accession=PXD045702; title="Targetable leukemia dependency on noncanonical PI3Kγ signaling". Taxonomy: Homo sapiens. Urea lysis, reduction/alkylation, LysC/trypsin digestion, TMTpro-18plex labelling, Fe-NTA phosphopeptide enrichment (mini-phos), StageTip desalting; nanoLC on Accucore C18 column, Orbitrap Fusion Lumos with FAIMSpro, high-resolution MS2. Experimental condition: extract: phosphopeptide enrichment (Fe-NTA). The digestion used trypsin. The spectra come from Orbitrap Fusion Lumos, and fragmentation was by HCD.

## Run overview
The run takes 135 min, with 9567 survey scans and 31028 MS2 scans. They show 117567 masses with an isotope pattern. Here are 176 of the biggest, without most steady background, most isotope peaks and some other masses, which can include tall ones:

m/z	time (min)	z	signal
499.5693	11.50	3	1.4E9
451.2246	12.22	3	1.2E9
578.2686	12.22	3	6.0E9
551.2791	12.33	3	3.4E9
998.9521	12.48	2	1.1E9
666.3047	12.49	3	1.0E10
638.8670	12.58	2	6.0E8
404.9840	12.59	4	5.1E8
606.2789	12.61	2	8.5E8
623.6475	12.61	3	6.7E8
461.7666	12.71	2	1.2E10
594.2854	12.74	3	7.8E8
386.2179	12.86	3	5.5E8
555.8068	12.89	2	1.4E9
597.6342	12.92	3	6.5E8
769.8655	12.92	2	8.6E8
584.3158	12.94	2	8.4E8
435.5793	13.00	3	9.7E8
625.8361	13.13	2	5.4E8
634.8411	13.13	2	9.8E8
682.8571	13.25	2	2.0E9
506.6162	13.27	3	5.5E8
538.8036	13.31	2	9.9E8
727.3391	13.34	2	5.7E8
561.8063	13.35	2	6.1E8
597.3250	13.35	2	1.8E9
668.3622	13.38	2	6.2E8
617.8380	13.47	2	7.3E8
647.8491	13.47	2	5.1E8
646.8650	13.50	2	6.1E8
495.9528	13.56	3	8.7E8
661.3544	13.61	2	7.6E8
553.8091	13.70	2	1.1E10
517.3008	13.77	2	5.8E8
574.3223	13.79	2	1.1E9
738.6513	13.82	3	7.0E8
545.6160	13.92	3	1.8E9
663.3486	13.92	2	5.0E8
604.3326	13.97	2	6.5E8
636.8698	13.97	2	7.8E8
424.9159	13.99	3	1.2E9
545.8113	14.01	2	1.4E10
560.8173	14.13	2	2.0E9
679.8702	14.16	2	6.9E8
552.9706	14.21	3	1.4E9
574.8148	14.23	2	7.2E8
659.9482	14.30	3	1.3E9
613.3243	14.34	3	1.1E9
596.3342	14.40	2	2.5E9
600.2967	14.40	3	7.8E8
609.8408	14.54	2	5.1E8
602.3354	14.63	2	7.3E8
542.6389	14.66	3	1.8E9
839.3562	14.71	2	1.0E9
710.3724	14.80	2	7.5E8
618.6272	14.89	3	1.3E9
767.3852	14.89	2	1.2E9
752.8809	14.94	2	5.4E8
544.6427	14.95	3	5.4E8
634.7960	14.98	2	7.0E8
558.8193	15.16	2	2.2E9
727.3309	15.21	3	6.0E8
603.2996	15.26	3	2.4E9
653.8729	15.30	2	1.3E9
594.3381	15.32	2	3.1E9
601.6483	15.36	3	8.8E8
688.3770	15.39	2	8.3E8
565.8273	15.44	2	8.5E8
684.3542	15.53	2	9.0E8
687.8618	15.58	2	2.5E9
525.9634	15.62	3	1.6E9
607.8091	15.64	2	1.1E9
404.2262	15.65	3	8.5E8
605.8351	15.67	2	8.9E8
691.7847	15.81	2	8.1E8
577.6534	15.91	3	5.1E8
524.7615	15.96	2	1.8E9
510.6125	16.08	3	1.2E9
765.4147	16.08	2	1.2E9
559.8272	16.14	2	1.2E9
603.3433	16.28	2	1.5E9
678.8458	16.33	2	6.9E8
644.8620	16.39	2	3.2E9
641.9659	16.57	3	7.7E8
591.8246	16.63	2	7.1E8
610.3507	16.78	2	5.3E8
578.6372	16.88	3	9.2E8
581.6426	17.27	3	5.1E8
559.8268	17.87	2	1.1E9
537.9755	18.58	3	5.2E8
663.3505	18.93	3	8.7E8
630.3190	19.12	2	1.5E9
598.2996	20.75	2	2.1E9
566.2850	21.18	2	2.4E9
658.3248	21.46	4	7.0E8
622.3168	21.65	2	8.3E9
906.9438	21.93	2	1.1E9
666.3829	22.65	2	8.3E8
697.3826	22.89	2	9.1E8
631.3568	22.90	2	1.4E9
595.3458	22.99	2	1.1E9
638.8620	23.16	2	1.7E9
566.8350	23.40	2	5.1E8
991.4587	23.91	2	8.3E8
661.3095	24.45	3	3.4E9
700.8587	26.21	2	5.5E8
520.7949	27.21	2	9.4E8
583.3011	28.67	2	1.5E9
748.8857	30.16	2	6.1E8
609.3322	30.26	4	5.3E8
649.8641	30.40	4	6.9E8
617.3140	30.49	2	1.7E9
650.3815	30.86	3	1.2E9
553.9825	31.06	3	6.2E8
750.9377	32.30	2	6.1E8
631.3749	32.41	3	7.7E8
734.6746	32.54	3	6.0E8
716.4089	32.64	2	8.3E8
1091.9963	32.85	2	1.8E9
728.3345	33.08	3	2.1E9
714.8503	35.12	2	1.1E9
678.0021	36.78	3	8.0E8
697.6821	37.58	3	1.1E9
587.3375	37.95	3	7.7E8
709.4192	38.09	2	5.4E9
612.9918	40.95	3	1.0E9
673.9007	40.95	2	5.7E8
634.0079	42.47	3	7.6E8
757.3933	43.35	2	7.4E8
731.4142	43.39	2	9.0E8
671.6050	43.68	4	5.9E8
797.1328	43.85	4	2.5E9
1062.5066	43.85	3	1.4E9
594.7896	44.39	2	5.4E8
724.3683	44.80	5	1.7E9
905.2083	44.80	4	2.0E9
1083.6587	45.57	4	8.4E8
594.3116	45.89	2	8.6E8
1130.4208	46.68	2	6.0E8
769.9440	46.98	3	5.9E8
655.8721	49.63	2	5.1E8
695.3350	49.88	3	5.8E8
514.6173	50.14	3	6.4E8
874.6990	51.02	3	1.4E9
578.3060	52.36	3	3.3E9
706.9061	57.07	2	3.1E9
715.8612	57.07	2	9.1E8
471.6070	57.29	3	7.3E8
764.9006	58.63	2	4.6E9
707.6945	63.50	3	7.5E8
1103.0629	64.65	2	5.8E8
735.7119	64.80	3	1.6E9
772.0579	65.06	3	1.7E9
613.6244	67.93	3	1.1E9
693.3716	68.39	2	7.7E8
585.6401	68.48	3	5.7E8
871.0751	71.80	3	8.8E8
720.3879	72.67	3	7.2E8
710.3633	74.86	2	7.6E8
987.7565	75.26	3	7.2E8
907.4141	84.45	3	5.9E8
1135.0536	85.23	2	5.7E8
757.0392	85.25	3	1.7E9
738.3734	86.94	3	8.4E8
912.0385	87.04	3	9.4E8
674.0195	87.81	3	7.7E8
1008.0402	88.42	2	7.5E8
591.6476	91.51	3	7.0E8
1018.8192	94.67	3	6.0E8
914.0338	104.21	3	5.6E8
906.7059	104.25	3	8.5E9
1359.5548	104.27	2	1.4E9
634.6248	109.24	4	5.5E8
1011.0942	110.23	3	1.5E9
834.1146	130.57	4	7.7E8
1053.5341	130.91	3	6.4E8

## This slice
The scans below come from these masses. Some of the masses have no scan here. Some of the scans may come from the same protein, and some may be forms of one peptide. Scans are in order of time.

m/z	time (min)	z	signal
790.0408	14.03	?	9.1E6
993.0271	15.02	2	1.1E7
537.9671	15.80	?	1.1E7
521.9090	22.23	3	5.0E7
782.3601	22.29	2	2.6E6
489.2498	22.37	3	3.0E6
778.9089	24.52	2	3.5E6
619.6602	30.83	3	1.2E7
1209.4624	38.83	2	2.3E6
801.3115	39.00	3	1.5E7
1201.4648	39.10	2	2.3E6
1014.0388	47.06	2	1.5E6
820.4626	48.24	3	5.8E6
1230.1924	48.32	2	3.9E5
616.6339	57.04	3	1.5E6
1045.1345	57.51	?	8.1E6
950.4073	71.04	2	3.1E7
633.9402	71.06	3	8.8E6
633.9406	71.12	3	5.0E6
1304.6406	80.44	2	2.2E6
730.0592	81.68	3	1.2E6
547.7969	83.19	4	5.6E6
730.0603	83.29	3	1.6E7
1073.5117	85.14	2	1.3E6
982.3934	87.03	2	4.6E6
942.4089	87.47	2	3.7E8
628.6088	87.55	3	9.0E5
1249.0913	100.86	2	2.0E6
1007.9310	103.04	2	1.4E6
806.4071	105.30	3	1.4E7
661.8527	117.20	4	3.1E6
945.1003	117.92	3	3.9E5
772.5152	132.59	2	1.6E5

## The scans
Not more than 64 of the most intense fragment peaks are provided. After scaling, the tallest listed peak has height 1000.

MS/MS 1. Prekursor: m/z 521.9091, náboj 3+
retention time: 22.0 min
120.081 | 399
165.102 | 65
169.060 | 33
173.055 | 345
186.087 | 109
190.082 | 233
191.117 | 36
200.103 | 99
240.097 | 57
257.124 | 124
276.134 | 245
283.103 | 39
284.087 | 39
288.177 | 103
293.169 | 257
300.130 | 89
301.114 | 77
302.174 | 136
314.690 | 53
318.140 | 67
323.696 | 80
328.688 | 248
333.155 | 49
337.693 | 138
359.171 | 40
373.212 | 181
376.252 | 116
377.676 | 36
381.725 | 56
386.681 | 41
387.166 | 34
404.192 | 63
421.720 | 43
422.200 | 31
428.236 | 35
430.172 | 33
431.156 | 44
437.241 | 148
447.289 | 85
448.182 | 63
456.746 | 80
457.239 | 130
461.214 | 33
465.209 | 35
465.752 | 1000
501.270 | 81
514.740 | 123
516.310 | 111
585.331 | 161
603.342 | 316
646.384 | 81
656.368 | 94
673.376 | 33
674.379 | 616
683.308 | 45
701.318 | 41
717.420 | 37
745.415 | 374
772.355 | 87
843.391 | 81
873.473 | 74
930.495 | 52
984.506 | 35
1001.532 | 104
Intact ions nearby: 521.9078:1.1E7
What it could be:
1. (tmtpro)-AAS(ph)SAAQGAFQGN (prob. 85%)
2. (tmtpro)-AASS(ph)AAQGAFQGN (prob. 10%)
Labelled peaks for the first candidate: 120.081 imm(F), 173.055 y2-NH3, 186.087 internal QG, 190.082 y2, 200.103 internal AQ, 257.124 internal AQG, 276.134 internal FQ, 300.130 y3-H2O, 301.114 y3-NH3, 318.140 y3, 333.155 internal FQG, 376.252 b1, 404.192 internal QGAF, 447.289 b2, 448.182 y4-NH3, 465.209 y4, 516.310 b3-H3PO4, 603.342 b4-H3PO4, 674.379 b5-H3PO4, 683.308 b4-H2O, 701.318 b4, 745.415 b6-H3PO4, 772.355 b5, 843.391 b6, 873.473 b7-H3PO4, 930.495 b8-H3PO4, 1001.532 b9-H3PO4

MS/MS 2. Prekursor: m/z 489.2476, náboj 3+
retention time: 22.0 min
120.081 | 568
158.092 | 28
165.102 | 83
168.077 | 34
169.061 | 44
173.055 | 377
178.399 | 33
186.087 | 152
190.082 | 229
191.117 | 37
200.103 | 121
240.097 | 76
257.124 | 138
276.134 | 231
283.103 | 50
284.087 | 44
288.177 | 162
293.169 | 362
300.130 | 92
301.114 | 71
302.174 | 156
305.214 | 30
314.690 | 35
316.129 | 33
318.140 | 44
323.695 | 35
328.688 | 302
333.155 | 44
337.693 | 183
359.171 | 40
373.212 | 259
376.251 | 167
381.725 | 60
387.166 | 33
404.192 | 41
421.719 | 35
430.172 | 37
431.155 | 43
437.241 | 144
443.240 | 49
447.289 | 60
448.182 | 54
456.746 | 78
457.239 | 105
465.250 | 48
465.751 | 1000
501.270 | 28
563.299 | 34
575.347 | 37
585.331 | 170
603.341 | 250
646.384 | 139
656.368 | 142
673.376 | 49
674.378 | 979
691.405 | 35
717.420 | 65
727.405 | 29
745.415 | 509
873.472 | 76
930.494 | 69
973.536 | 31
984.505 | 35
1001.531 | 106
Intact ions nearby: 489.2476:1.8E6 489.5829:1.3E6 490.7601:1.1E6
What it could be:
1. (tmtpro)-AAS(-h2o)SAAQGAFQGN (prob. 45%)
2. (tmtpro)-AASS(-h2o)AAQGAFQGN (prob. 45%)
Labelled peaks for the first candidate: 120.081 imm(F), 158.092 internal QG-CO, 173.055 y2-NH3, 186.087 internal QG, 190.082 y2, 200.103 internal AQ, 257.124 internal AQG, 276.134 internal FQ, 300.130 y3-H2O, 301.114 y3-NH3, 305.214 whole tag, 318.140 y3, 333.155 internal FQG, 376.251 b1, 404.192 internal QGAF, 447.289 b2, 448.182 y4-NH3, 575.347 a4, 585.331 b4-H2O, 603.341 b4, 646.384 a5, 656.368 b5-H2O, 674.378 b5, 717.420 a6, 727.405 b6-H2O, 745.415 b6, 873.472 b7, 930.494 b8, 973.536 a9, 984.505 b9-NH3, 1001.531 b9

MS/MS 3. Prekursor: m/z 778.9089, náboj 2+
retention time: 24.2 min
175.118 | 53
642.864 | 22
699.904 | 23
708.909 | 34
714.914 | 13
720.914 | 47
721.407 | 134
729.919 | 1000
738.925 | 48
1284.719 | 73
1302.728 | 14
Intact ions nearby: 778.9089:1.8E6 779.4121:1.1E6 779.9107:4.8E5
What it could be:
1. (tmtpro)-S(ph)RIEQGIVDR (prob. 60%)
Labelled peaks: 175.118 y1, 642.864 b9-H3PO4++, 729.919 parent-H3PO4++, 1284.719 b9-H3PO4

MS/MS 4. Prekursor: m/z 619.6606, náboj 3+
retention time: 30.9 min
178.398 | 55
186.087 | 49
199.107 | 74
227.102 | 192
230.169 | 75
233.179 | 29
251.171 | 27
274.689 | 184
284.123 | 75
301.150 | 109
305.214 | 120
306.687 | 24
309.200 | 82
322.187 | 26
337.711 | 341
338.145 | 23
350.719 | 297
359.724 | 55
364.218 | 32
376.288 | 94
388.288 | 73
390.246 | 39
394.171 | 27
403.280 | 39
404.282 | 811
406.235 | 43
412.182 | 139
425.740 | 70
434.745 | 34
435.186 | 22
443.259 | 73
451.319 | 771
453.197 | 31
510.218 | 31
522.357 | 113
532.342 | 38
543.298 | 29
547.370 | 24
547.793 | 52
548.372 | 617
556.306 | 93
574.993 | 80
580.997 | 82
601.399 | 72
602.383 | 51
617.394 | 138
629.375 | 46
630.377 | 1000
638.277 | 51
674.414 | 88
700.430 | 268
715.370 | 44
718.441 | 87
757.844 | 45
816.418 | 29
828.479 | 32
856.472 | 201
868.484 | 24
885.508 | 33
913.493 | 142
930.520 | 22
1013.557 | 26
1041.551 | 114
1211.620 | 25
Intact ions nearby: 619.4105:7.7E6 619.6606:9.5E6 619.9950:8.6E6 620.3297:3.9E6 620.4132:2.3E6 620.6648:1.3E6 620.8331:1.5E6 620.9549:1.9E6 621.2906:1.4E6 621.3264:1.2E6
What it could be:
1. (tmtpro)-VPEPEGQTS(ph)PK(tmtpro) (prob. 99%)
Labelled peaks: 186.087 internal GQ, 199.107 internal PE-CO, 227.102 internal PE, 274.689 y2++, 284.123 internal PEG, 305.214 whole tag, 309.200 y3-H3PO4++, 359.724 y4-H3PO4++, 376.288 a1, 404.282 b1, 412.182 internal PEGQ, 451.319 y1, 453.197 internal PEPE, 510.218 internal PEPEG, 548.372 y2, 602.383 a3, 617.394 y3-H3PO4, 630.377 b3, 638.277 internal PEPEGQ, 715.370 y3, 718.441 y4-H3PO4, 816.418 y4, 828.479 a5, 856.472 b5, 913.493 b6, 1013.557 a7, 1041.551 b7, 1211.620 b9-H3PO4

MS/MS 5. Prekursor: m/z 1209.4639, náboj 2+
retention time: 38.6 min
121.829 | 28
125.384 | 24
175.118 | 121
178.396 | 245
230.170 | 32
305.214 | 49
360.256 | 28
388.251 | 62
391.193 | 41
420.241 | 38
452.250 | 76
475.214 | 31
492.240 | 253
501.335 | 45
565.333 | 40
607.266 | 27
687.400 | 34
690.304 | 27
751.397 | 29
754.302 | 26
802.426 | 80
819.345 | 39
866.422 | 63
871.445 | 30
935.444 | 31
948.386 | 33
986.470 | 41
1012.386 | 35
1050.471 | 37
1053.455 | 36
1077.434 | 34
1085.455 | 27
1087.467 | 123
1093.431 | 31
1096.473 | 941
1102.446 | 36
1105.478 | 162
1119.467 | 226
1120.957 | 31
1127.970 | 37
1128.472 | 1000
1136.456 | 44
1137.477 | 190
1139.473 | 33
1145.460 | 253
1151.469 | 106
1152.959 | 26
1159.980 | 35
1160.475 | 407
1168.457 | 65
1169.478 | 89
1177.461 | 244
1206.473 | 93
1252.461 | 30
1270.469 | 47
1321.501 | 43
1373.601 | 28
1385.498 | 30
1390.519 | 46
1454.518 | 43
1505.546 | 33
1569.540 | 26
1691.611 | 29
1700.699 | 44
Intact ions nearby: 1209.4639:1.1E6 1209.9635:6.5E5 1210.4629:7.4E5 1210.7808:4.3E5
What it could be:
1. (tmtpro)-M(ox)LGEDS(ph)DEEEEM(ox)DTSER (prob. 99%)
Labelled peaks: 175.118 y1, 305.214 whole tag, 391.193 y3, 452.250 b1, 475.214 y4-NH3, 492.240 y4, 501.335 b2-CH4SO, 565.333 b2, 607.266 y5, 687.400 b4-CH4SO, 690.304 y6-CH4SO, 751.397 b4, 754.302 y6, 802.426 b5-CH4SO, 819.345 y7-CH4SO, 866.422 b5, 935.444 b6-H3PO4, 948.386 y8-CH4SO, 1012.386 y8, 1050.471 b7-H3PO4, 1077.434 y9-CH4SO, 1160.475 parent-H3PO4++, 1177.461 parent-CH4SO++, 1206.473 y10-CH4SO, 1252.461 y10-H2O, 1270.469 y10, 1321.501 y11-CH4SO, 1385.498 y11, 1454.518 y12-H3PO4, 1569.540 y13-H3PO4

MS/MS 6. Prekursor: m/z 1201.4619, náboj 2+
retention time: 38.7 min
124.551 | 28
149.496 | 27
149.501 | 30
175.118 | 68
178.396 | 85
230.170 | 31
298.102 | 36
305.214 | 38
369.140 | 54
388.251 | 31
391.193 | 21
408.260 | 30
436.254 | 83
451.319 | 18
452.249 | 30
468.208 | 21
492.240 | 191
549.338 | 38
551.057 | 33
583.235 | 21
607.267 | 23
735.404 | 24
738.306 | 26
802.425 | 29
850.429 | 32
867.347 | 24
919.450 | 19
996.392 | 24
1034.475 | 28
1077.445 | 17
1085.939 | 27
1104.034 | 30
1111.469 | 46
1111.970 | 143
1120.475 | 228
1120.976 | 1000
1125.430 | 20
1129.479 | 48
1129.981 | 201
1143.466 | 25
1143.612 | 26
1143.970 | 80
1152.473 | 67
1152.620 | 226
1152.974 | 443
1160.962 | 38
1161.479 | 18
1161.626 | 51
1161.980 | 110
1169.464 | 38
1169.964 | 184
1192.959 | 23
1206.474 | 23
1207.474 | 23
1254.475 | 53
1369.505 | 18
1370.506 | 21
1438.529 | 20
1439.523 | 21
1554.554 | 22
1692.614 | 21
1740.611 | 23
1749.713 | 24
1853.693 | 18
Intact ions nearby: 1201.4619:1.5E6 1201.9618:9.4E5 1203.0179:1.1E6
Compared with scan 5, this peptide measures about 16.00 Da lighter. The peaks in common include that scan's b1, y1, y3, y4 and y5. Shifted by that mass: that scan's y6 to 738.306, y8 to 996.392, y10 to 1254.475, y11 to 1369.505.
What it could be:
1. (tmtpro)-M(ox)LGEDS(ph)DEEEEMDTSER (prob. 90%)
Labelled peaks: 175.118 y1, 305.214 whole tag, 391.193 y3, 452.249 b1, 492.240 y4, 607.267 y5, 738.306 y6, 802.425 b5-CH4SO, 867.347 y7, 996.392 y8, 1125.430 y9, 1152.473 parent-H3PO4++, 1169.464 parent-CH4SO++, 1192.959 parent-NH3++, 1254.475 y10, 1369.505 y11, 1370.506 y11 iso1, 1438.529 y12-H3PO4, 1439.523 y12-H3PO4 iso1

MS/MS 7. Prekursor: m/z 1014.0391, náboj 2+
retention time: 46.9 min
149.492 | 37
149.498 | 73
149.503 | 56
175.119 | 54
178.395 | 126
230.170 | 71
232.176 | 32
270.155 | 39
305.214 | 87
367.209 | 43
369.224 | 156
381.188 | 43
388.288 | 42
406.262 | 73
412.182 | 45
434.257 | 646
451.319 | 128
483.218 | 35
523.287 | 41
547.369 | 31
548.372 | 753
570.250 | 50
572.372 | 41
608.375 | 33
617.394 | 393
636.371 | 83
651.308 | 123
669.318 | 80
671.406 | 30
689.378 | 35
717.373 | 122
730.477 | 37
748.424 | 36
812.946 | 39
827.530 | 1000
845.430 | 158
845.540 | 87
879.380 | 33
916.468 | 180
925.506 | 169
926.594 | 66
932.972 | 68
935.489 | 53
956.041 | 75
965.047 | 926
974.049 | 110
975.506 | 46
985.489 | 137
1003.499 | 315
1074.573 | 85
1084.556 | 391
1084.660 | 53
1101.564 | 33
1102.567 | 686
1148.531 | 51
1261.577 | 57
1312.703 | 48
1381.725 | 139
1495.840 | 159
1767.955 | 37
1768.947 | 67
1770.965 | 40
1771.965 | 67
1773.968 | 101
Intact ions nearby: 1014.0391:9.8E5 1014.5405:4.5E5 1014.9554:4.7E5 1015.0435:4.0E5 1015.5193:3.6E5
What it could be:
1. (tmtpro)-EPGEQASVPLS(ph)PK(tmtpro) (prob. 99%)
Labelled peaks: 305.214 whole tag, 406.262 a1, 412.182 internal PGEQ, 434.257 b1, 451.319 y1, 483.218 internal PGEQA, 548.372 y2, 570.250 internal PGEQAS, 617.394 y3-H3PO4, 689.378 a4, 717.373 b4, 730.477 y4-H3PO4, 748.424 y12-H3PO4++, 827.530 y5-H3PO4, 845.430 b5, 916.468 b6, 925.506 y5, 926.594 y6-H3PO4, 965.047 parent-H3PO4++, 975.506 a7, 985.489 b7-H2O, 1003.499 b7, 1074.573 a8, 1084.556 b8-H2O, 1084.660 y8-H3PO4, 1102.567 b8, 1312.703 b10, 1381.725 b11-H3PO4, 1495.840 y12-H3PO4

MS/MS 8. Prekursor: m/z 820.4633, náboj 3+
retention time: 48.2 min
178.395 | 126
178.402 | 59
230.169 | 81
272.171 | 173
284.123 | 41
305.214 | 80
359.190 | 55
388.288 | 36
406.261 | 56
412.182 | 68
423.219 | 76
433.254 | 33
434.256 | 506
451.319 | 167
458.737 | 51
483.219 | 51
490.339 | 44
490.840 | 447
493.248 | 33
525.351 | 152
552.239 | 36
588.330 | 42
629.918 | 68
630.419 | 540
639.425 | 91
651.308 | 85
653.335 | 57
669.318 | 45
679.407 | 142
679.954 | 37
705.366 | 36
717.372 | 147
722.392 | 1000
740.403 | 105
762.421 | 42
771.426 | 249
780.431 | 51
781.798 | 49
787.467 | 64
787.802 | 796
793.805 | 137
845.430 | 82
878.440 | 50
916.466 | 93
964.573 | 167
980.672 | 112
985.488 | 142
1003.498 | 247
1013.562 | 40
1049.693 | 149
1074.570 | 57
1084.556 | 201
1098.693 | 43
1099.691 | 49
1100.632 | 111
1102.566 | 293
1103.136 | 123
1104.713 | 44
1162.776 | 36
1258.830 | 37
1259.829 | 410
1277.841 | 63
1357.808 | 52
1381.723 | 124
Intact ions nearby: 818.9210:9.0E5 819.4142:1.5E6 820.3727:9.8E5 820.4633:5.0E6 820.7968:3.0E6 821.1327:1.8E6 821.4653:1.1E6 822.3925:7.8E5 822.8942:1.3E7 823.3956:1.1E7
Compared with scan 7, the neutral mass is about 432.30 Da heavier. Shared peaks include that scan's b1, b4, b5, b6, b7, b8 and y1. Moved by the same mass: scan 7's y2 to 980.672 (y3 here), y5 to 1357.808 (y6 here).
What it could be:
1. (tmtpro)-EPGEQASVPLS(ph)PK(tmtpro)K(tmtpro) (prob. 99%)
Labelled peaks: 284.123 internal PGE, 305.214 whole tag, 406.261 a1, 412.182 internal PGEQ, 434.256 b1, 451.319 y1, 483.219 internal PGEQA, 490.840 y3++, 525.351 y4-H3PO4++, 588.330 b3, 630.419 y6-H3PO4++, 679.407 y6++, 679.954 y7-H3PO4++, 717.372 b4, 787.802 parent-H3PO4+++, 845.430 b5, 916.466 b6, 964.573 y13-H3PO4++, 980.672 y3, 985.488 b7-H2O, 1003.498 b7, 1013.562 y13++, 1049.693 y4-H3PO4, 1074.570 a8, 1084.556 b8-H2O, 1102.566 b8, 1162.776 y5-H3PO4, 1259.829 y6-H3PO4, 1357.808 y6, 1381.723 b11-H3PO4

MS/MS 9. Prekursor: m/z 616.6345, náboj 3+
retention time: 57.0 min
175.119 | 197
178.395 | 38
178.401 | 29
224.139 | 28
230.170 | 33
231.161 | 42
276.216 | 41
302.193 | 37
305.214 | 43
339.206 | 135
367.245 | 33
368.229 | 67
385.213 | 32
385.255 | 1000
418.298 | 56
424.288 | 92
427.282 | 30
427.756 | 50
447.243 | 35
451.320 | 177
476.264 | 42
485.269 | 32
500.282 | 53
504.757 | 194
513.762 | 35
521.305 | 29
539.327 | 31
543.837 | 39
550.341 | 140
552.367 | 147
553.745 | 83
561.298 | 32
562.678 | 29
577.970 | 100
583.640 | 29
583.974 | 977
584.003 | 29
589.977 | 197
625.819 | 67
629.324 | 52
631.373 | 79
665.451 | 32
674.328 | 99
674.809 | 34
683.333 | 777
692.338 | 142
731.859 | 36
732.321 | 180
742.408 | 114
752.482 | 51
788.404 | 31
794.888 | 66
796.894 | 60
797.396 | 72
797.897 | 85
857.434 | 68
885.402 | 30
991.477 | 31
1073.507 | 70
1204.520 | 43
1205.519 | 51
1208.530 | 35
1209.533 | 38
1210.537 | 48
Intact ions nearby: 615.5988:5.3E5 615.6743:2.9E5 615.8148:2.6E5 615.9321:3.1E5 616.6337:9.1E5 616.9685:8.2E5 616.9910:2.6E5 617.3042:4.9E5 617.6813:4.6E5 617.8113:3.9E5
What it could be:
1. (tmtpro)-RFS(ph)SEDLEDPLR (prob. 99%)
Labelled peaks: 175.119 y1, 231.161 b1++, 305.214 whole tag, 339.206 b3-H3PO4++, 367.245 y3-H2O, 368.229 y3-NH3, 385.255 y3, 447.243 b5-H3PO4++, 500.282 y4, 504.757 b6-H3PO4++, 553.745 b6++, 561.298 b7-H3PO4++, 583.974 parent-H3PO4+++, 625.819 b8-H3PO4++, 629.324 y5, 674.809 b8++, 683.333 b9-H3PO4++, 731.859 b10-H3PO4++, 732.321 b9++, 742.408 y6, 788.404 b11-H3PO4++, 857.434 y7, 1073.507 y9

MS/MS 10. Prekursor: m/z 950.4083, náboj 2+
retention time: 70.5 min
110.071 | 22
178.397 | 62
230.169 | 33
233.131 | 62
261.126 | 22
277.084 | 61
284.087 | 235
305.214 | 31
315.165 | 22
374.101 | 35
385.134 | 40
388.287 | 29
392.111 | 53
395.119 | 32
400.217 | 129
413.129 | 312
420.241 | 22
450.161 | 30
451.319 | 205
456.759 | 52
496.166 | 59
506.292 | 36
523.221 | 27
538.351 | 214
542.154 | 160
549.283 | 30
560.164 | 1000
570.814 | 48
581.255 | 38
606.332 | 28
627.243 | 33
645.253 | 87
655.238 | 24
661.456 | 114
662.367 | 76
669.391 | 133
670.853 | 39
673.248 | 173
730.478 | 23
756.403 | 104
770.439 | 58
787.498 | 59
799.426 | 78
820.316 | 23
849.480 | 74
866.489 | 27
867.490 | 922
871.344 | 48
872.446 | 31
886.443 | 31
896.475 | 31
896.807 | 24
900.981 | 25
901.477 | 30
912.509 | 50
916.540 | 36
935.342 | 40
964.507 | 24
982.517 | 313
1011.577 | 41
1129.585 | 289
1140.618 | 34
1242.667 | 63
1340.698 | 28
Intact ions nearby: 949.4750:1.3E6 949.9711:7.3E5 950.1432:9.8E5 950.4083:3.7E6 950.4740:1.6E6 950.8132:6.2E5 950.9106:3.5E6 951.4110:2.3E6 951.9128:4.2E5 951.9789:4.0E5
What it could be:
1. (ac)-S(ph)GDEM(ox)IFDPTMSK(tmtpro) (prob. 99%)
Labelled peaks: 233.131 internal M(ox)I-CO, 261.126 internal M(ox)I, 277.084 internal EM(ox), 284.087 b3-H3PO4, 305.214 whole tag, 374.101 internal DEM(ox)-H2O, 392.111 internal DEM(ox), 413.129 b4-H3PO4, 451.319 y1, 523.221 internal M(ox)IFD, 538.351 y2, 560.164 b5-H3PO4, 669.391 y3, 673.248 b6-H3PO4, 770.439 y4, 820.316 b7-H3PO4, 849.480 y5-H2O, 867.490 y5, 935.342 b8-H3PO4, 964.507 y6-H2O, 982.517 y6, 1129.585 y7, 1242.667 y8

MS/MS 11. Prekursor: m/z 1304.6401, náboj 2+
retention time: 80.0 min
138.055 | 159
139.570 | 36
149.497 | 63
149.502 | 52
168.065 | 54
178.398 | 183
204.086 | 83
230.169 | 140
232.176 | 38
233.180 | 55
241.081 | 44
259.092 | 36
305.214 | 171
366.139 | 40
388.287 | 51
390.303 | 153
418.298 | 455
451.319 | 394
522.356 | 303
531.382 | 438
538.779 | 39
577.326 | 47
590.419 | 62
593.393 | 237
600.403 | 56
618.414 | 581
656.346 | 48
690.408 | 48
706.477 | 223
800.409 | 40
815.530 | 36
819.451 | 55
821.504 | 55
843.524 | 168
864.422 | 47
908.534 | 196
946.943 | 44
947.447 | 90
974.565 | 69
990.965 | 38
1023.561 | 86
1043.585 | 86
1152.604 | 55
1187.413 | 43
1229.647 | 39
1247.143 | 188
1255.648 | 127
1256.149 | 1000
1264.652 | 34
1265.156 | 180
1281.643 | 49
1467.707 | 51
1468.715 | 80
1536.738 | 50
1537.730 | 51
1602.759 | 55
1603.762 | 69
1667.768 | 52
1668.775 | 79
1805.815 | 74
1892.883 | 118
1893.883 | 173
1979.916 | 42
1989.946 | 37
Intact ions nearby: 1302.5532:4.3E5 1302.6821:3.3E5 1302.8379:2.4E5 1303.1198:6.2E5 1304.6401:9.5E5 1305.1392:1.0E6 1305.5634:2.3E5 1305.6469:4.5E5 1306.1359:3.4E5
What it could be:
1. (tmtpro)-LLSPQMS(ph)GEEEDSDLAAK(tmtpro) (prob. 99%)
Labelled peaks: 241.081 internal EE-H2O, 259.092 internal EE, 305.214 whole tag, 390.303 a1, 418.298 b1, 451.319 y1, 522.356 y2, 531.382 b2, 590.419 a3, 593.393 y3, 600.403 b3-H2O, 618.414 b3, 706.477 y4, 815.530 a5, 821.504 y5, 843.524 b5, 908.534 y6, 946.943 y15-H3PO4++, 947.447 y15-H3PO4++ iso1, 974.565 b6, 1023.561 y7, 1043.585 b7-H3PO4, 1152.604 y8, 1229.647 b9-H3PO4, 1255.648 parent-H3PO4++, 1281.643 y9, 1467.707 y11, 1468.715 y11 iso1, 1536.738 y12-H3PO4, 1537.730 y12-H3PO4 iso1, 1602.759 b12-H3PO4, 1603.762 b12-H3PO4 iso1, 1667.768 y13-H3PO4, 1668.775 y13-H3PO4 iso1, 1892.883 y15-H3PO4, 1893.883 y15-H3PO4 iso1, 1979.916 y16-H3PO4

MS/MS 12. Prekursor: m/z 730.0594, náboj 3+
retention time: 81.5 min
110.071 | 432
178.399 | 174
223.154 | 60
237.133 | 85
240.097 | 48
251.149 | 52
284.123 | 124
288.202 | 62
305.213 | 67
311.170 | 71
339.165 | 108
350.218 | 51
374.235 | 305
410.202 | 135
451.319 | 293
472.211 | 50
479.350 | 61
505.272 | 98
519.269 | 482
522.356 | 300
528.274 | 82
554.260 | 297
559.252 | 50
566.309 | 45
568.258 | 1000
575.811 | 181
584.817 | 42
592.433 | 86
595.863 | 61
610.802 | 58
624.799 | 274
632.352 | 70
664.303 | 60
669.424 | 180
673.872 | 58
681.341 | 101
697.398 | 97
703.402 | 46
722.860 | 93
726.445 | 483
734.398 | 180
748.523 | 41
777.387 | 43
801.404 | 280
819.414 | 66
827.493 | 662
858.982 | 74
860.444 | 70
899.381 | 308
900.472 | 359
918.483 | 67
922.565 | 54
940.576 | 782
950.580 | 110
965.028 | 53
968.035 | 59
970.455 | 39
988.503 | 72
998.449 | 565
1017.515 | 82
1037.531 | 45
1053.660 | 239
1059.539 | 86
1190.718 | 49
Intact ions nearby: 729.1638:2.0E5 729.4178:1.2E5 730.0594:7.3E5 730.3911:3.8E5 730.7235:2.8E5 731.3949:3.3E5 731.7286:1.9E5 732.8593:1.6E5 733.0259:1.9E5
What it could be:
1. (tmtpro)-S(ph)PSAGDVHILTGFAK(tmtpro) (prob. 99%)
Labelled peaks: 110.071 imm(H), 223.154 internal HI-CO, 237.133 internal VH, 251.149 internal HI, 305.213 whole tag, 350.218 internal VHI, 451.319 y1, 472.211 b1, 519.269 b8-H3PO4++, 522.356 y2, 559.252 b8-H2O++, 568.258 b8++, 575.811 b9-H3PO4++, 595.863 y8++, 624.799 b9++, 632.352 b10-H3PO4++, 669.424 y3, 681.341 b10++, 697.398 parent-H3PO4+++, 722.860 b11-H2O++, 726.445 y4, 801.404 b6-H3PO4, 827.493 y5, 858.982 y14++, 899.381 b6, 900.472 b7-H3PO4, 922.565 y6-H2O, 940.576 y6, 970.455 a7, 998.449 b7, 1037.531 b8-H3PO4, 1053.660 y7, 1190.718 y8

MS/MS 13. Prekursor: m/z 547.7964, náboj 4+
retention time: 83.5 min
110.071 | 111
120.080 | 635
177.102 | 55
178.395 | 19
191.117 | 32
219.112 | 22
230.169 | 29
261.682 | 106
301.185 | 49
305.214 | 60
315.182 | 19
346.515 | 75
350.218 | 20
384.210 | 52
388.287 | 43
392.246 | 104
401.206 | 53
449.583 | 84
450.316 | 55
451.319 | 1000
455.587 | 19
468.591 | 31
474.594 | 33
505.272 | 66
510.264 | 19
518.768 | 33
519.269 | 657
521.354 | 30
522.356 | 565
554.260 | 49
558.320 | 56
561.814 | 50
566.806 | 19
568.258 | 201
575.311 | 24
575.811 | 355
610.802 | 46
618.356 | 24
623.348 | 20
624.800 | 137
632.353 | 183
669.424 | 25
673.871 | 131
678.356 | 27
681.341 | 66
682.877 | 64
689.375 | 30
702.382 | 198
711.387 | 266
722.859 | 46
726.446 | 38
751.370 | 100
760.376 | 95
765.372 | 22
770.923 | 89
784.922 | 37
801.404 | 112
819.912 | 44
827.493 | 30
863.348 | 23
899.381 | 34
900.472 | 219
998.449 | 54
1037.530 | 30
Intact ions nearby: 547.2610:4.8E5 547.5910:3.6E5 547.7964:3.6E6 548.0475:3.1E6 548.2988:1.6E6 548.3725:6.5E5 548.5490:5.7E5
Same neutral mass as scan 12, at another charge, but 2 min later. A modification may sit on another residue here, which would move the fragments between the two sites. The peaks in common include scan 12's b8++, b9++, b10++, y1, y2, y3, y4 and y5.
What it could be:
1. (tmtpro)-SPS(ph)AGDVHILTGFAK(tmtpro) (prob. 90%)
2. (tmtpro)-S(ph)PSAGDVHILTGFAK(tmtpro) (prob. 10%)
Labelled peaks for the first candidate: 110.071 imm(H), 120.080 imm(F), 191.117 internal FA-CO, 219.112 internal FA, 261.682 y2++, 305.214 whole tag, 350.218 internal VHI, 392.246 b1, 451.319 y1, 519.269 b8-H3PO4++, 522.356 y2, 558.320 b3-H3PO4, 568.258 b8++, 575.811 b9-H3PO4++, 624.800 b9++, 632.353 b10-H3PO4++, 669.424 y3, 681.341 b10++, 682.877 b11-H3PO4++, 711.387 b12-H3PO4++, 722.859 b11-H2O++, 726.446 y4, 751.370 b12-H2O++, 760.376 b12++, 784.922 b13-H3PO4++, 801.404 b6-H3PO4, 827.493 y5, 899.381 b6, 900.472 b7-H3PO4, 998.449 b7, 1037.530 b8-H3PO4

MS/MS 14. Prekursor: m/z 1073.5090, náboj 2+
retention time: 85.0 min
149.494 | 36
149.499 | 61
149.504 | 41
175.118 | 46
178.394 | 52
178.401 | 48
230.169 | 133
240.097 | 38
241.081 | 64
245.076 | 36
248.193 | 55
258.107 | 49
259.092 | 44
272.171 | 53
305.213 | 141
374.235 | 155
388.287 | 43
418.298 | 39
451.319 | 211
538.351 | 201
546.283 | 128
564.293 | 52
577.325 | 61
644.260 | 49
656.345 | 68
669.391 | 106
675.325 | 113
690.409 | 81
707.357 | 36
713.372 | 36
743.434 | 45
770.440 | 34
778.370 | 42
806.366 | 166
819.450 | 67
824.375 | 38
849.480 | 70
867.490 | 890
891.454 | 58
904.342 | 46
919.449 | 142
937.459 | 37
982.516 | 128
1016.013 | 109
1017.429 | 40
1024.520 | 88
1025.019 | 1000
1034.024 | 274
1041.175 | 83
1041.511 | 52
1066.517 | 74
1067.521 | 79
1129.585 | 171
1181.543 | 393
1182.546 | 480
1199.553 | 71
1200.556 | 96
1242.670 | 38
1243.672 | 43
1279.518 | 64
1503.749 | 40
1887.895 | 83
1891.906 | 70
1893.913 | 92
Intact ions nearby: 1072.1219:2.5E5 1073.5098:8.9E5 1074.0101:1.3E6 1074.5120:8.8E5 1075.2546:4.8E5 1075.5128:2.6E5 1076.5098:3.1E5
Against scan 10, the neutral mass is about 246.20 Da heavier. Recurring here: scan 10's y1, y2, y3, y4, y5, y6, y7 and y8.
What it could be:
1. (tmtpro)-S(ph)GDEMIFDPTMSK(tmtpro) (prob. 99%)
Labelled peaks: 245.076 internal DE, 305.213 whole tag, 451.319 y1, 538.351 y2, 546.283 b3-H3PO4, 644.260 b3, 669.391 y3, 675.325 b4-H3PO4, 770.440 y4, 806.366 b5-H3PO4, 849.480 y5-H2O, 867.490 y5, 904.342 b5, 919.449 b6-H3PO4, 982.516 y6, 1017.429 b6, 1024.520 parent-H3PO4++, 1066.517 b7-H3PO4, 1067.521 b7-H3PO4 iso1, 1129.585 y7, 1181.543 b8-H3PO4, 1182.546 b8-H3PO4 iso1, 1242.670 y8, 1243.672 y8 iso1, 1279.518 b8

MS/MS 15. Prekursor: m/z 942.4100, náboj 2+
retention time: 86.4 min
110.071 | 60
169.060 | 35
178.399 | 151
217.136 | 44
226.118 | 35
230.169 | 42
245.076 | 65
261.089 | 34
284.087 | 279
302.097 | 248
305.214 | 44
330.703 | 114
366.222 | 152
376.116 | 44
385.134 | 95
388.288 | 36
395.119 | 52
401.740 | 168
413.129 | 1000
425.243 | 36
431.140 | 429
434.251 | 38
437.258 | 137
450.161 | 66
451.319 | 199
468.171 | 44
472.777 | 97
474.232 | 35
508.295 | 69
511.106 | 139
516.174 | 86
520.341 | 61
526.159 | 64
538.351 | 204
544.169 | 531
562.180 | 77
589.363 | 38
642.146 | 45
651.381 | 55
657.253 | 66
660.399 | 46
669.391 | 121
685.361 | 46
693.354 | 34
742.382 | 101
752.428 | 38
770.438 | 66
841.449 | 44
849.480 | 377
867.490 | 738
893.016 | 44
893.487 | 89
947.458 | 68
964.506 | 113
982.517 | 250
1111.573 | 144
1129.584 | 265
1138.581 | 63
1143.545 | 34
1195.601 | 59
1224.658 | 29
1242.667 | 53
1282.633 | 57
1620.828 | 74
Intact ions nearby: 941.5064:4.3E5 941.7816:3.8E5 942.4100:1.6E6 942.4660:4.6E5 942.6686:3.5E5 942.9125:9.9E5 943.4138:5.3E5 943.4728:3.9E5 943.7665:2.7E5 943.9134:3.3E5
Relative to scan 10, the neutral mass is about 16.00 Da lighter. Shared peaks include scan 10's y1, y2, y3, y4, y5, y6, y7 and y8.
What it could be:
1. (ac)-S(ph)GDEMIFDPTMSK(tmtpro) (prob. 99%)
Labelled peaks: 169.060 b2-H3PO4, 245.076 internal DE, 261.089 internal EM, 284.087 b3-H3PO4, 302.097 internal GDE, 305.214 whole tag, 376.116 internal DEM, 413.129 b4-H3PO4, 451.319 y1, 511.106 b4, 520.341 y2-H2O, 538.351 y2, 544.169 b5-H3PO4, 642.146 b5, 651.381 y3-H2O, 657.253 b6-H3PO4, 669.391 y3, 752.428 y4-H2O, 770.438 y4, 849.480 y5-H2O, 867.490 y5, 964.506 y6-H2O, 982.517 y6, 1111.573 y7-H2O, 1129.584 y7, 1224.658 y8-H2O, 1242.667 y8

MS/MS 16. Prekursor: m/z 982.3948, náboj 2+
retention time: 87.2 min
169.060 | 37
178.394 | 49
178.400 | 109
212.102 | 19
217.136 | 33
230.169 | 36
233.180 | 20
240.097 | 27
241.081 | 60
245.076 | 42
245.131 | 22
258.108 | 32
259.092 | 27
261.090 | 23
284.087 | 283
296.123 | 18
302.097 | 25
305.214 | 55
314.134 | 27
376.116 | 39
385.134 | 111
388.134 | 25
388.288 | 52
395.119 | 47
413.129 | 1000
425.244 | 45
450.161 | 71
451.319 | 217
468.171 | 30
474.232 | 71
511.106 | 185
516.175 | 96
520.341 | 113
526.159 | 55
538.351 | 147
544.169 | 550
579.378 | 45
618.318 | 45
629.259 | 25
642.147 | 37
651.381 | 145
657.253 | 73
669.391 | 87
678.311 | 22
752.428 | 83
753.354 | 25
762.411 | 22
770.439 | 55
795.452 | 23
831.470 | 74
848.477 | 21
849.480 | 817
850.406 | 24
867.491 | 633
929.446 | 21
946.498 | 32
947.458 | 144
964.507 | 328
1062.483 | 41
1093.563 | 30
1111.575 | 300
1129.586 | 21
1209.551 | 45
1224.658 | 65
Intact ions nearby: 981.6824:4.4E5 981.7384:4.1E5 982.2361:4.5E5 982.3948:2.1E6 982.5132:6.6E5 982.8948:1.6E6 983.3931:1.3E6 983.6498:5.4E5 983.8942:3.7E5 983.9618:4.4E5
Relative to scan 15, this peptide measures about 79.97 Da heavier. The peaks in common include that scan's b4, b5 and y1. Shifted by that mass: scan 15's y2 to 618.318, y4 to 850.406, y5 to 947.458, y6 to 1062.483, y7 to 1209.551.
What it could be:
1. (ac)-S(ph)GDEMIFDPTMS(ph)K(tmtpro) (prob. 60%)
2. (ac)-S(ph)GDEMIFDPT(ph)MSK(tmtpro) (prob. 40%)
Labelled peaks for the first candidate: 169.060 b2-H3PO4, 217.136 internal MI-CO, 245.076 internal DE, 245.131 internal MI, 261.090 internal EM, 284.087 b3-H3PO4, 296.123 internal DPT-H2O, 302.097 internal GDE, 305.214 whole tag, 314.134 internal DPT, 376.116 internal DEM, 413.129 b4-H3PO4, 451.319 y1, 511.106 b4, 520.341 y2-H3PO4, 544.169 b5-H3PO4, 618.318 y2, 642.147 b5, 651.381 y3-H3PO4, 657.253 b6-H3PO4, 752.428 y4-H3PO4, 849.480 y5-H3PO4, 850.406 y4, 929.446 y5-H2O, 947.458 y5, 964.507 y6-H3PO4, 1062.483 y6, 1111.575 y7-H3PO4, 1209.551 y7, 1224.658 y8-H3PO4

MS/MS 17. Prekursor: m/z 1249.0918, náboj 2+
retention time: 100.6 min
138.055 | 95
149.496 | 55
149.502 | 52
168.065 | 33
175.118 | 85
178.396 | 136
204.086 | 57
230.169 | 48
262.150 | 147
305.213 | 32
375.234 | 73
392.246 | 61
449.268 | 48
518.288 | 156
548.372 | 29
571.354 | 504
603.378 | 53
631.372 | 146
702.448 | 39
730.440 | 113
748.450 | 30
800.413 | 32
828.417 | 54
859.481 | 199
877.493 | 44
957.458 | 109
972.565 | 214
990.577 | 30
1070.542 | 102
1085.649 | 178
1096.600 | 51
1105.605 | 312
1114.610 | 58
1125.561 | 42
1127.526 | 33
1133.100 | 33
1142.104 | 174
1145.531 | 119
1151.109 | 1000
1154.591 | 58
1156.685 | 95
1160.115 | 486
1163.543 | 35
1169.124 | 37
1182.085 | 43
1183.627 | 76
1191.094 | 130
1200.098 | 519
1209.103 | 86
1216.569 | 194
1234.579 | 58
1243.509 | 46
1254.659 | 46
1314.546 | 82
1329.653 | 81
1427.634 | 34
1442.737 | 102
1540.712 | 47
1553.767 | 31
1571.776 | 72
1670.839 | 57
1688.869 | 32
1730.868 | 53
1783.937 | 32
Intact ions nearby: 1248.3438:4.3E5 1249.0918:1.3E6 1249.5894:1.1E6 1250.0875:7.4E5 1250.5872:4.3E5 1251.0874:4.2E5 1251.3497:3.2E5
What it could be:
1. (tmtpro)-SGS(ph)IVELIAGGGSSC(cam)S(ph)PVLSR (prob. 75%)
2. (tmtpro)-SGS(ph)IVELIAGGGSS(ph)C(cam)SPVLSR (prob. 10%)
3. (tmtpro)-SGS(ph)IVELIAGGGS(ph)SC(cam)SPVLSR (prob. 10%)
Labelled peaks for the first candidate: 175.118 y1, 262.150 y2, 305.213 whole tag, 375.234 y3, 392.246 b1, 449.268 b2, 518.288 b3-H3PO4, 571.354 y5, 631.372 b4-H3PO4, 730.440 b5-H3PO4, 800.413 y7-H3PO4, 828.417 b5, 859.481 b6-H3PO4, 957.458 b6, 972.565 b7-H3PO4, 1070.542 b7, 1085.649 b8-H3PO4, 1145.531 y12-H3PO4, 1156.685 b9-H3PO4, 1183.627 b8, 1200.098 parent-H3PO4++, 1216.569 y13-H3PO4, 1243.509 y12, 1254.659 b9, 1314.546 y13, 1329.653 y14-H3PO4, 1427.634 y14, 1442.737 y15-H3PO4, 1540.712 y15, 1571.776 y16-H3PO4, 1670.839 y17-H3PO4, 1783.937 y18-H3PO4

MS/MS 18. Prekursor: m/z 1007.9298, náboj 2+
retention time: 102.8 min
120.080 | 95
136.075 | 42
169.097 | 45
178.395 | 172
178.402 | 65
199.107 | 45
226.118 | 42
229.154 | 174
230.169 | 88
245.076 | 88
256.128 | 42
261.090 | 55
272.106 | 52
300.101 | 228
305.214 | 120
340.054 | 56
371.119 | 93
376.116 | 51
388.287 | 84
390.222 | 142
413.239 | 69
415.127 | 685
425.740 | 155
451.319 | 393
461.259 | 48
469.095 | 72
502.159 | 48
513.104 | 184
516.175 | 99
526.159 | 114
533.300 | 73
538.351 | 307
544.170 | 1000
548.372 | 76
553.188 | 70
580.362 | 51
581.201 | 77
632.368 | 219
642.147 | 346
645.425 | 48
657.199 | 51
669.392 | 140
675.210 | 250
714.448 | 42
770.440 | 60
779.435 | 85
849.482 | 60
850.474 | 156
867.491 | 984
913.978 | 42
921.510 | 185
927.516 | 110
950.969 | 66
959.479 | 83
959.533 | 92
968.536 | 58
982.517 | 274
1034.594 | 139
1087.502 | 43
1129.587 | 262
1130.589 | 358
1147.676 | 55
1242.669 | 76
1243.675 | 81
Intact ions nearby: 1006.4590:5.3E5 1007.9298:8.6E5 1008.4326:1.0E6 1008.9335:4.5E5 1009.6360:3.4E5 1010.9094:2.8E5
Relative to scan 15, the neutral mass is about 131.04 Da heavier. The peaks in common include that scan's y1, y2, y3, y4, y5, y6, y7 and y8. Moved by the same mass: that scan's b4 to 642.147 (b5 here).
What it could be:
1. (ac)-MS(ph)GDEMIFDPTMSK(tmtpro) (prob. 99%)
Labelled peaks: 120.080 imm(F), 199.107 internal PT, 245.076 internal DE, 261.090 internal EM, 300.101 b3-H3PO4, 305.214 whole tag, 340.054 internal S(ph)GD, 376.116 internal DEM, 415.127 b4-H3PO4, 451.319 y1, 469.095 internal S(ph)GDE, 513.104 b4, 538.351 y2, 544.170 b5-H3PO4, 642.147 b5, 669.392 y3, 675.210 b6-H3PO4, 770.440 y4, 849.482 y5-H2O, 867.491 y5, 982.517 y6, 1129.587 y7, 1130.589 y7 iso1, 1242.669 y8, 1243.675 y8 iso1

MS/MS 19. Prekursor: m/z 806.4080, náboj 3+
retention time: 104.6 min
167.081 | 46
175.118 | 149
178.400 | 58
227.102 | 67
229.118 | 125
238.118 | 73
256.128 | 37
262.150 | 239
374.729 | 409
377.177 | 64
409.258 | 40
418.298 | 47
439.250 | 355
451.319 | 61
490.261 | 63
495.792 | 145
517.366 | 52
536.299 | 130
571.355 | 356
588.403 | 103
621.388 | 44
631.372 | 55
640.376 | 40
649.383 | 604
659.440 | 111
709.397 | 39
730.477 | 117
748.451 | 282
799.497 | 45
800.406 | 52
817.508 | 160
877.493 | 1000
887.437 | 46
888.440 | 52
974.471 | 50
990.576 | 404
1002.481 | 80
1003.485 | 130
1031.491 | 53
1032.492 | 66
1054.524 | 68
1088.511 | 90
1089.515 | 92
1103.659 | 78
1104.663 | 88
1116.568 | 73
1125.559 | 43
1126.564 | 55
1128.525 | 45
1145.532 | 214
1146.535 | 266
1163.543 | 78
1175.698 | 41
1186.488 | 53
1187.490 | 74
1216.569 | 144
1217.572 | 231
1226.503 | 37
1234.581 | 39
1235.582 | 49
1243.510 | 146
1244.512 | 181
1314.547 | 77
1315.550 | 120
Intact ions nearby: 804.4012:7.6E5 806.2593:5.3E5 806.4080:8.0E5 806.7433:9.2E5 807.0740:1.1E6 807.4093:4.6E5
What it could be:
1. (tmtpro)-SGSIVELIAGGGSSC(cam)S(ph)PVLSR (prob. 99%)
Labelled peaks: 175.118 y1, 229.118 internal VE, 262.150 y2, 536.299 b3, 571.355 y5, 621.388 a4, 631.372 b4-H2O, 640.376 y6-H3PO4, 649.383 b4, 748.451 b5, 800.406 parent-H2O+++, 877.493 b6, 887.437 y8-H3PO4, 888.440 y8-H3PO4 iso1, 974.471 y9-H3PO4, 990.576 b7, 1031.491 y10-H3PO4, 1032.492 y10-H3PO4 iso1, 1088.511 y11-H3PO4, 1089.515 y11-H3PO4 iso1, 1103.659 b8, 1104.663 b8 iso1, 1145.532 y12-H3PO4, 1146.535 y12-H3PO4 iso1, 1186.488 y11, 1187.490 y11 iso1, 1216.569 y13-H3PO4, 1243.510 y12, 1244.512 y12 iso1, 1314.547 y13, 1315.550 y13 iso1

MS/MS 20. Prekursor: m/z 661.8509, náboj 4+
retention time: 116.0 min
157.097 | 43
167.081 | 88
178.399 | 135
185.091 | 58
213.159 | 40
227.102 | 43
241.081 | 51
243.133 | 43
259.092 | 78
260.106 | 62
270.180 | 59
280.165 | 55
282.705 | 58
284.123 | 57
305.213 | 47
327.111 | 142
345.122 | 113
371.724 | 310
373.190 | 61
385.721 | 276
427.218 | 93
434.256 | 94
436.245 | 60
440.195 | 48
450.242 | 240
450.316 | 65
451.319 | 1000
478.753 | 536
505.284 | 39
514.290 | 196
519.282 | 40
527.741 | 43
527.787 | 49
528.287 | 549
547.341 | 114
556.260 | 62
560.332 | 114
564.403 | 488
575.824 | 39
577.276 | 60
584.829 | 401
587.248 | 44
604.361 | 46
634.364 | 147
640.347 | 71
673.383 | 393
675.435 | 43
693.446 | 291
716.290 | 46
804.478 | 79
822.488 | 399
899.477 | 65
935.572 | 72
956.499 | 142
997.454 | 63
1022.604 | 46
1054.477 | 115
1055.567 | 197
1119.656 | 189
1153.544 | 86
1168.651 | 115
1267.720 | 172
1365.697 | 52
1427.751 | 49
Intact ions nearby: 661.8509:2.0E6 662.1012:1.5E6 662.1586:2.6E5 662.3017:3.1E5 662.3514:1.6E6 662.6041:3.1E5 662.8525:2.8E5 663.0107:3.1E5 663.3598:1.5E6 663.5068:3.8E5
What it could be:
1. (tmtpro)-ELGS(ph)PEGVLVC(cam)PSIEELK(tmtpro) (prob. 99%)
Labelled peaks: 157.097 internal GV, 167.081 internal PS-H2O, 185.091 internal PS, 213.159 internal VL, 227.102 internal PE, 241.081 internal EE-H2O, 243.133 internal IE, 259.092 internal EE, 260.106 internal VC(cam), 270.180 internal GVL, 282.705 y2++, 284.123 internal PEG, 305.213 whole tag, 327.111 internal C(cam)PS-H2O, 345.122 internal C(cam)PS, 373.190 internal LVC(cam), 427.218 internal PSIE, 434.256 b1, 451.319 y1, 547.341 b2, 556.260 internal PSIEE, 560.332 y7++, 564.403 y2, 604.361 b3, 640.347 y8++, 673.383 b4-H3PO4, 675.435 y3-H2O, 693.446 y3, 804.478 y4-H2O, 822.488 y4, 899.477 b6-H3PO4, 935.572 y5, 956.499 b7-H3PO4, 997.454 b6, 1022.604 y6, 1054.477 b7, 1055.567 b8-H3PO4, 1119.656 y7, 1153.544 b8, 1168.651 b9-H3PO4, 1267.720 b10-H3PO4, 1365.697 b10, 1427.751 b11-H3PO4

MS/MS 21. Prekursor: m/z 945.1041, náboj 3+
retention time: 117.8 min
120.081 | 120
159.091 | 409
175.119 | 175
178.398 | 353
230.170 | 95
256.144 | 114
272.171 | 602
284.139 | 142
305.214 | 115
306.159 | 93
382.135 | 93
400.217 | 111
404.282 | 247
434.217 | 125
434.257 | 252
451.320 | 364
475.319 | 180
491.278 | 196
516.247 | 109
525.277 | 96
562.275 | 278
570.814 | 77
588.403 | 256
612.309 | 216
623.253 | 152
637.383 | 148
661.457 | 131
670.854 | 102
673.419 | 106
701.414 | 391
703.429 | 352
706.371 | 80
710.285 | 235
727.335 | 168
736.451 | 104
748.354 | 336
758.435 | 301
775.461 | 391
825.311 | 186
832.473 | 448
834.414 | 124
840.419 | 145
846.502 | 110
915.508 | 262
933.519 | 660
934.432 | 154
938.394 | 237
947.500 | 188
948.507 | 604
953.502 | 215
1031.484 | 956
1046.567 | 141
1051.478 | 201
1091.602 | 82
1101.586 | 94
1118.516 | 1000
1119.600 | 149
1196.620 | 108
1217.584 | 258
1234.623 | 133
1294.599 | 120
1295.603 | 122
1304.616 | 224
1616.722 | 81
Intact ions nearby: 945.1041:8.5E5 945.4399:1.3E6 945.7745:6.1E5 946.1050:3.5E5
What it could be:
1. (tmtpro)-VAIDETWDS(ph)QSVSPWWQQMR (prob. 95%)
2. (tmtpro)-VAIDETWDSQS(ph)VSPWWQQMR (prob. 5%)
Labelled peaks for the first candidate: 159.091 imm(W), 175.119 y1, 256.144 internal PW-CO, 284.139 internal PW, 305.214 whole tag, 306.159 y2, 404.282 b1, 434.217 y3, 475.319 b2, 516.247 y7++, 562.275 y4, 588.403 b3, 703.429 b4, 748.354 y5, 832.473 b5, 915.508 b6-H2O, 933.519 b6, 934.432 y6, 1031.484 y7, 1091.602 a7, 1101.586 b7-H2O, 1118.516 y8, 1119.600 b7, 1217.584 y9, 1234.623 b8, 1304.616 y10, 1616.722 b11

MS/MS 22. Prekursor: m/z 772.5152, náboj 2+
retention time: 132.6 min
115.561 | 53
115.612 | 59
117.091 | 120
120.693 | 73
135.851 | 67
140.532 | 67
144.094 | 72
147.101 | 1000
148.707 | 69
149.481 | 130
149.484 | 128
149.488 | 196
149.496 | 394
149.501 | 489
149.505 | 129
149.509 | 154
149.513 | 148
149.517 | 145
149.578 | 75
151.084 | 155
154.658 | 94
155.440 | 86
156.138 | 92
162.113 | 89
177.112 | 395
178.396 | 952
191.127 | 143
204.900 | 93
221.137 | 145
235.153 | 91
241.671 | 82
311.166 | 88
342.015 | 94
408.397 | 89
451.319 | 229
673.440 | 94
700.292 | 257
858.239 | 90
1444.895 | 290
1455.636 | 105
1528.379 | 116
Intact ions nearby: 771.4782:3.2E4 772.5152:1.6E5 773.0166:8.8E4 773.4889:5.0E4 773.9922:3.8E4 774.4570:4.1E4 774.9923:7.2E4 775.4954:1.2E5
What it could be: no confident match

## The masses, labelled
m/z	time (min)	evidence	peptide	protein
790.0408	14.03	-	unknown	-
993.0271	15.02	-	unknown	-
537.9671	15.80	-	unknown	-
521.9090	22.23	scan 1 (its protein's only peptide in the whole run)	(tmtpro)-AAS(ph)SAAQGAFQGN (site uncertain)	SCAMP2 (rests on one peptide)
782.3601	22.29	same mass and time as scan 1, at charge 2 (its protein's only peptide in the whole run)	(tmtpro)-AAS(ph)SAAQGAFQGN (site uncertain)	SCAMP2 (rests on one peptide)
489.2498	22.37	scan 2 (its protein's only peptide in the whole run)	(tmtpro)-AAS(-h2o)SAAQGAFQGN (site uncertain)	SCAMP2 (rests on one peptide)
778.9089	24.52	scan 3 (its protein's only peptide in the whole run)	(tmtpro)-S(ph)RIEQGIVDR (uncertain)	LRRC8A, if the peptide is right (rests on one peptide)
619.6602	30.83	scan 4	(tmtpro)-VPEPEGQTS(ph)PK(tmtpro)	PAN2
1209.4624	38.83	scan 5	(tmtpro)-M(ox)LGEDS(ph)DEEEEM(ox)DTSER	SLC4A1AP
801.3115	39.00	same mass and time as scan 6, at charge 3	(tmtpro)-M(ox)LGEDS(ph)DEEEEMDTSER	SLC4A1AP
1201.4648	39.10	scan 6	(tmtpro)-M(ox)LGEDS(ph)DEEEEMDTSER	SLC4A1AP
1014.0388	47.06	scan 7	(tmtpro)-EPGEQASVPLS(ph)PK(tmtpro)	HTT
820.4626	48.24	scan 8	(tmtpro)-EPGEQASVPLS(ph)PK(tmtpro)K(tmtpro)	HTT
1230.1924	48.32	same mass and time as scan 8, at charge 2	(tmtpro)-EPGEQASVPLS(ph)PK(tmtpro)K(tmtpro)	HTT
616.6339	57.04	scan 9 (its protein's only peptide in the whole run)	(tmtpro)-RFS(ph)SEDLEDPLR	FBF1 (rests on one peptide)
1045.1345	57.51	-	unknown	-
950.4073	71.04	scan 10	(ac)-S(ph)GDEM(ox)IFDPTMSK(tmtpro)	EIF2S2
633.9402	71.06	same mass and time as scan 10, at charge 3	(ac)-S(ph)GDEM(ox)IFDPTMSK(tmtpro)	EIF2S2
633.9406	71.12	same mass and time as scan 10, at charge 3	(ac)-S(ph)GDEM(ox)IFDPTMSK(tmtpro)	EIF2S2
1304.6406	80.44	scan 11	(tmtpro)-LLSPQMS(ph)GEEEDSDLAAK(tmtpro)	HTT
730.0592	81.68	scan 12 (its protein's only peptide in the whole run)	(tmtpro)-S(ph)PSAGDVHILTGFAK(tmtpro)	INPP5F (rests on one peptide)
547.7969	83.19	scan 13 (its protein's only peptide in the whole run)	(tmtpro)-SPS(ph)AGDVHILTGFAK(tmtpro) (site uncertain)	INPP5F (rests on one peptide)
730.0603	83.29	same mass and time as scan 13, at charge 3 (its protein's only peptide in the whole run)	(tmtpro)-SPS(ph)AGDVHILTGFAK(tmtpro) (site uncertain)	INPP5F (rests on one peptide)
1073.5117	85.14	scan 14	(tmtpro)-S(ph)GDEMIFDPTMSK(tmtpro)	EIF2S2
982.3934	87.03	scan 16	(ac)-S(ph)GDEMIFDPTMS(ph)K(tmtpro) (site uncertain)	EIF2S2
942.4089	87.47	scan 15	(ac)-S(ph)GDEMIFDPTMSK(tmtpro)	EIF2S2
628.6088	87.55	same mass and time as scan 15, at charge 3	(ac)-S(ph)GDEMIFDPTMSK(tmtpro)	EIF2S2
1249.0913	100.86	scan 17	(tmtpro)-SGS(ph)IVELIAGGGSSC(cam)S(ph)PVLSR (site uncertain)	HTT
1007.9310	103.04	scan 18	(ac)-MS(ph)GDEMIFDPTMSK(tmtpro)	EIF2S2
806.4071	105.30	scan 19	(tmtpro)-SGSIVELIAGGGSSC(cam)S(ph)PVLSR	HTT
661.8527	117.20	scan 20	(tmtpro)-ELGS(ph)PEGVLVC(cam)PSIEELK(tmtpro)	PAN2
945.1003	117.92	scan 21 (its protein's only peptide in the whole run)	(tmtpro)-VAIDETWDS(ph)QSVSPWWQQMR (site uncertain)	RAB3GAP2 (rests on one peptide)
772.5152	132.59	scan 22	unknown	-

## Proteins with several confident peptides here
- Scans 4 and 20: 2 peptides of PAN2-PAN3 deadenylation complex catalytic subunit PAN2 (PAN2, Q504Q3). These scans cover residues 788-805 and 1181-1191 of its 1202 residues.
- Scans 7, 8, 11, 17 and 19: 4 peptides of Huntingtin (HTT, P42858). These scans cover residues 417-437, 1189-1202 and 1868-1885 of its 3142 residues.
- Scans 10, 14, 15, 16 and 18: 2 peptides of Eukaryotic translation initiation factor 2 subunit 2 (EIF2S2, P20042). These scans cover residues 1-14 of its 333 residues.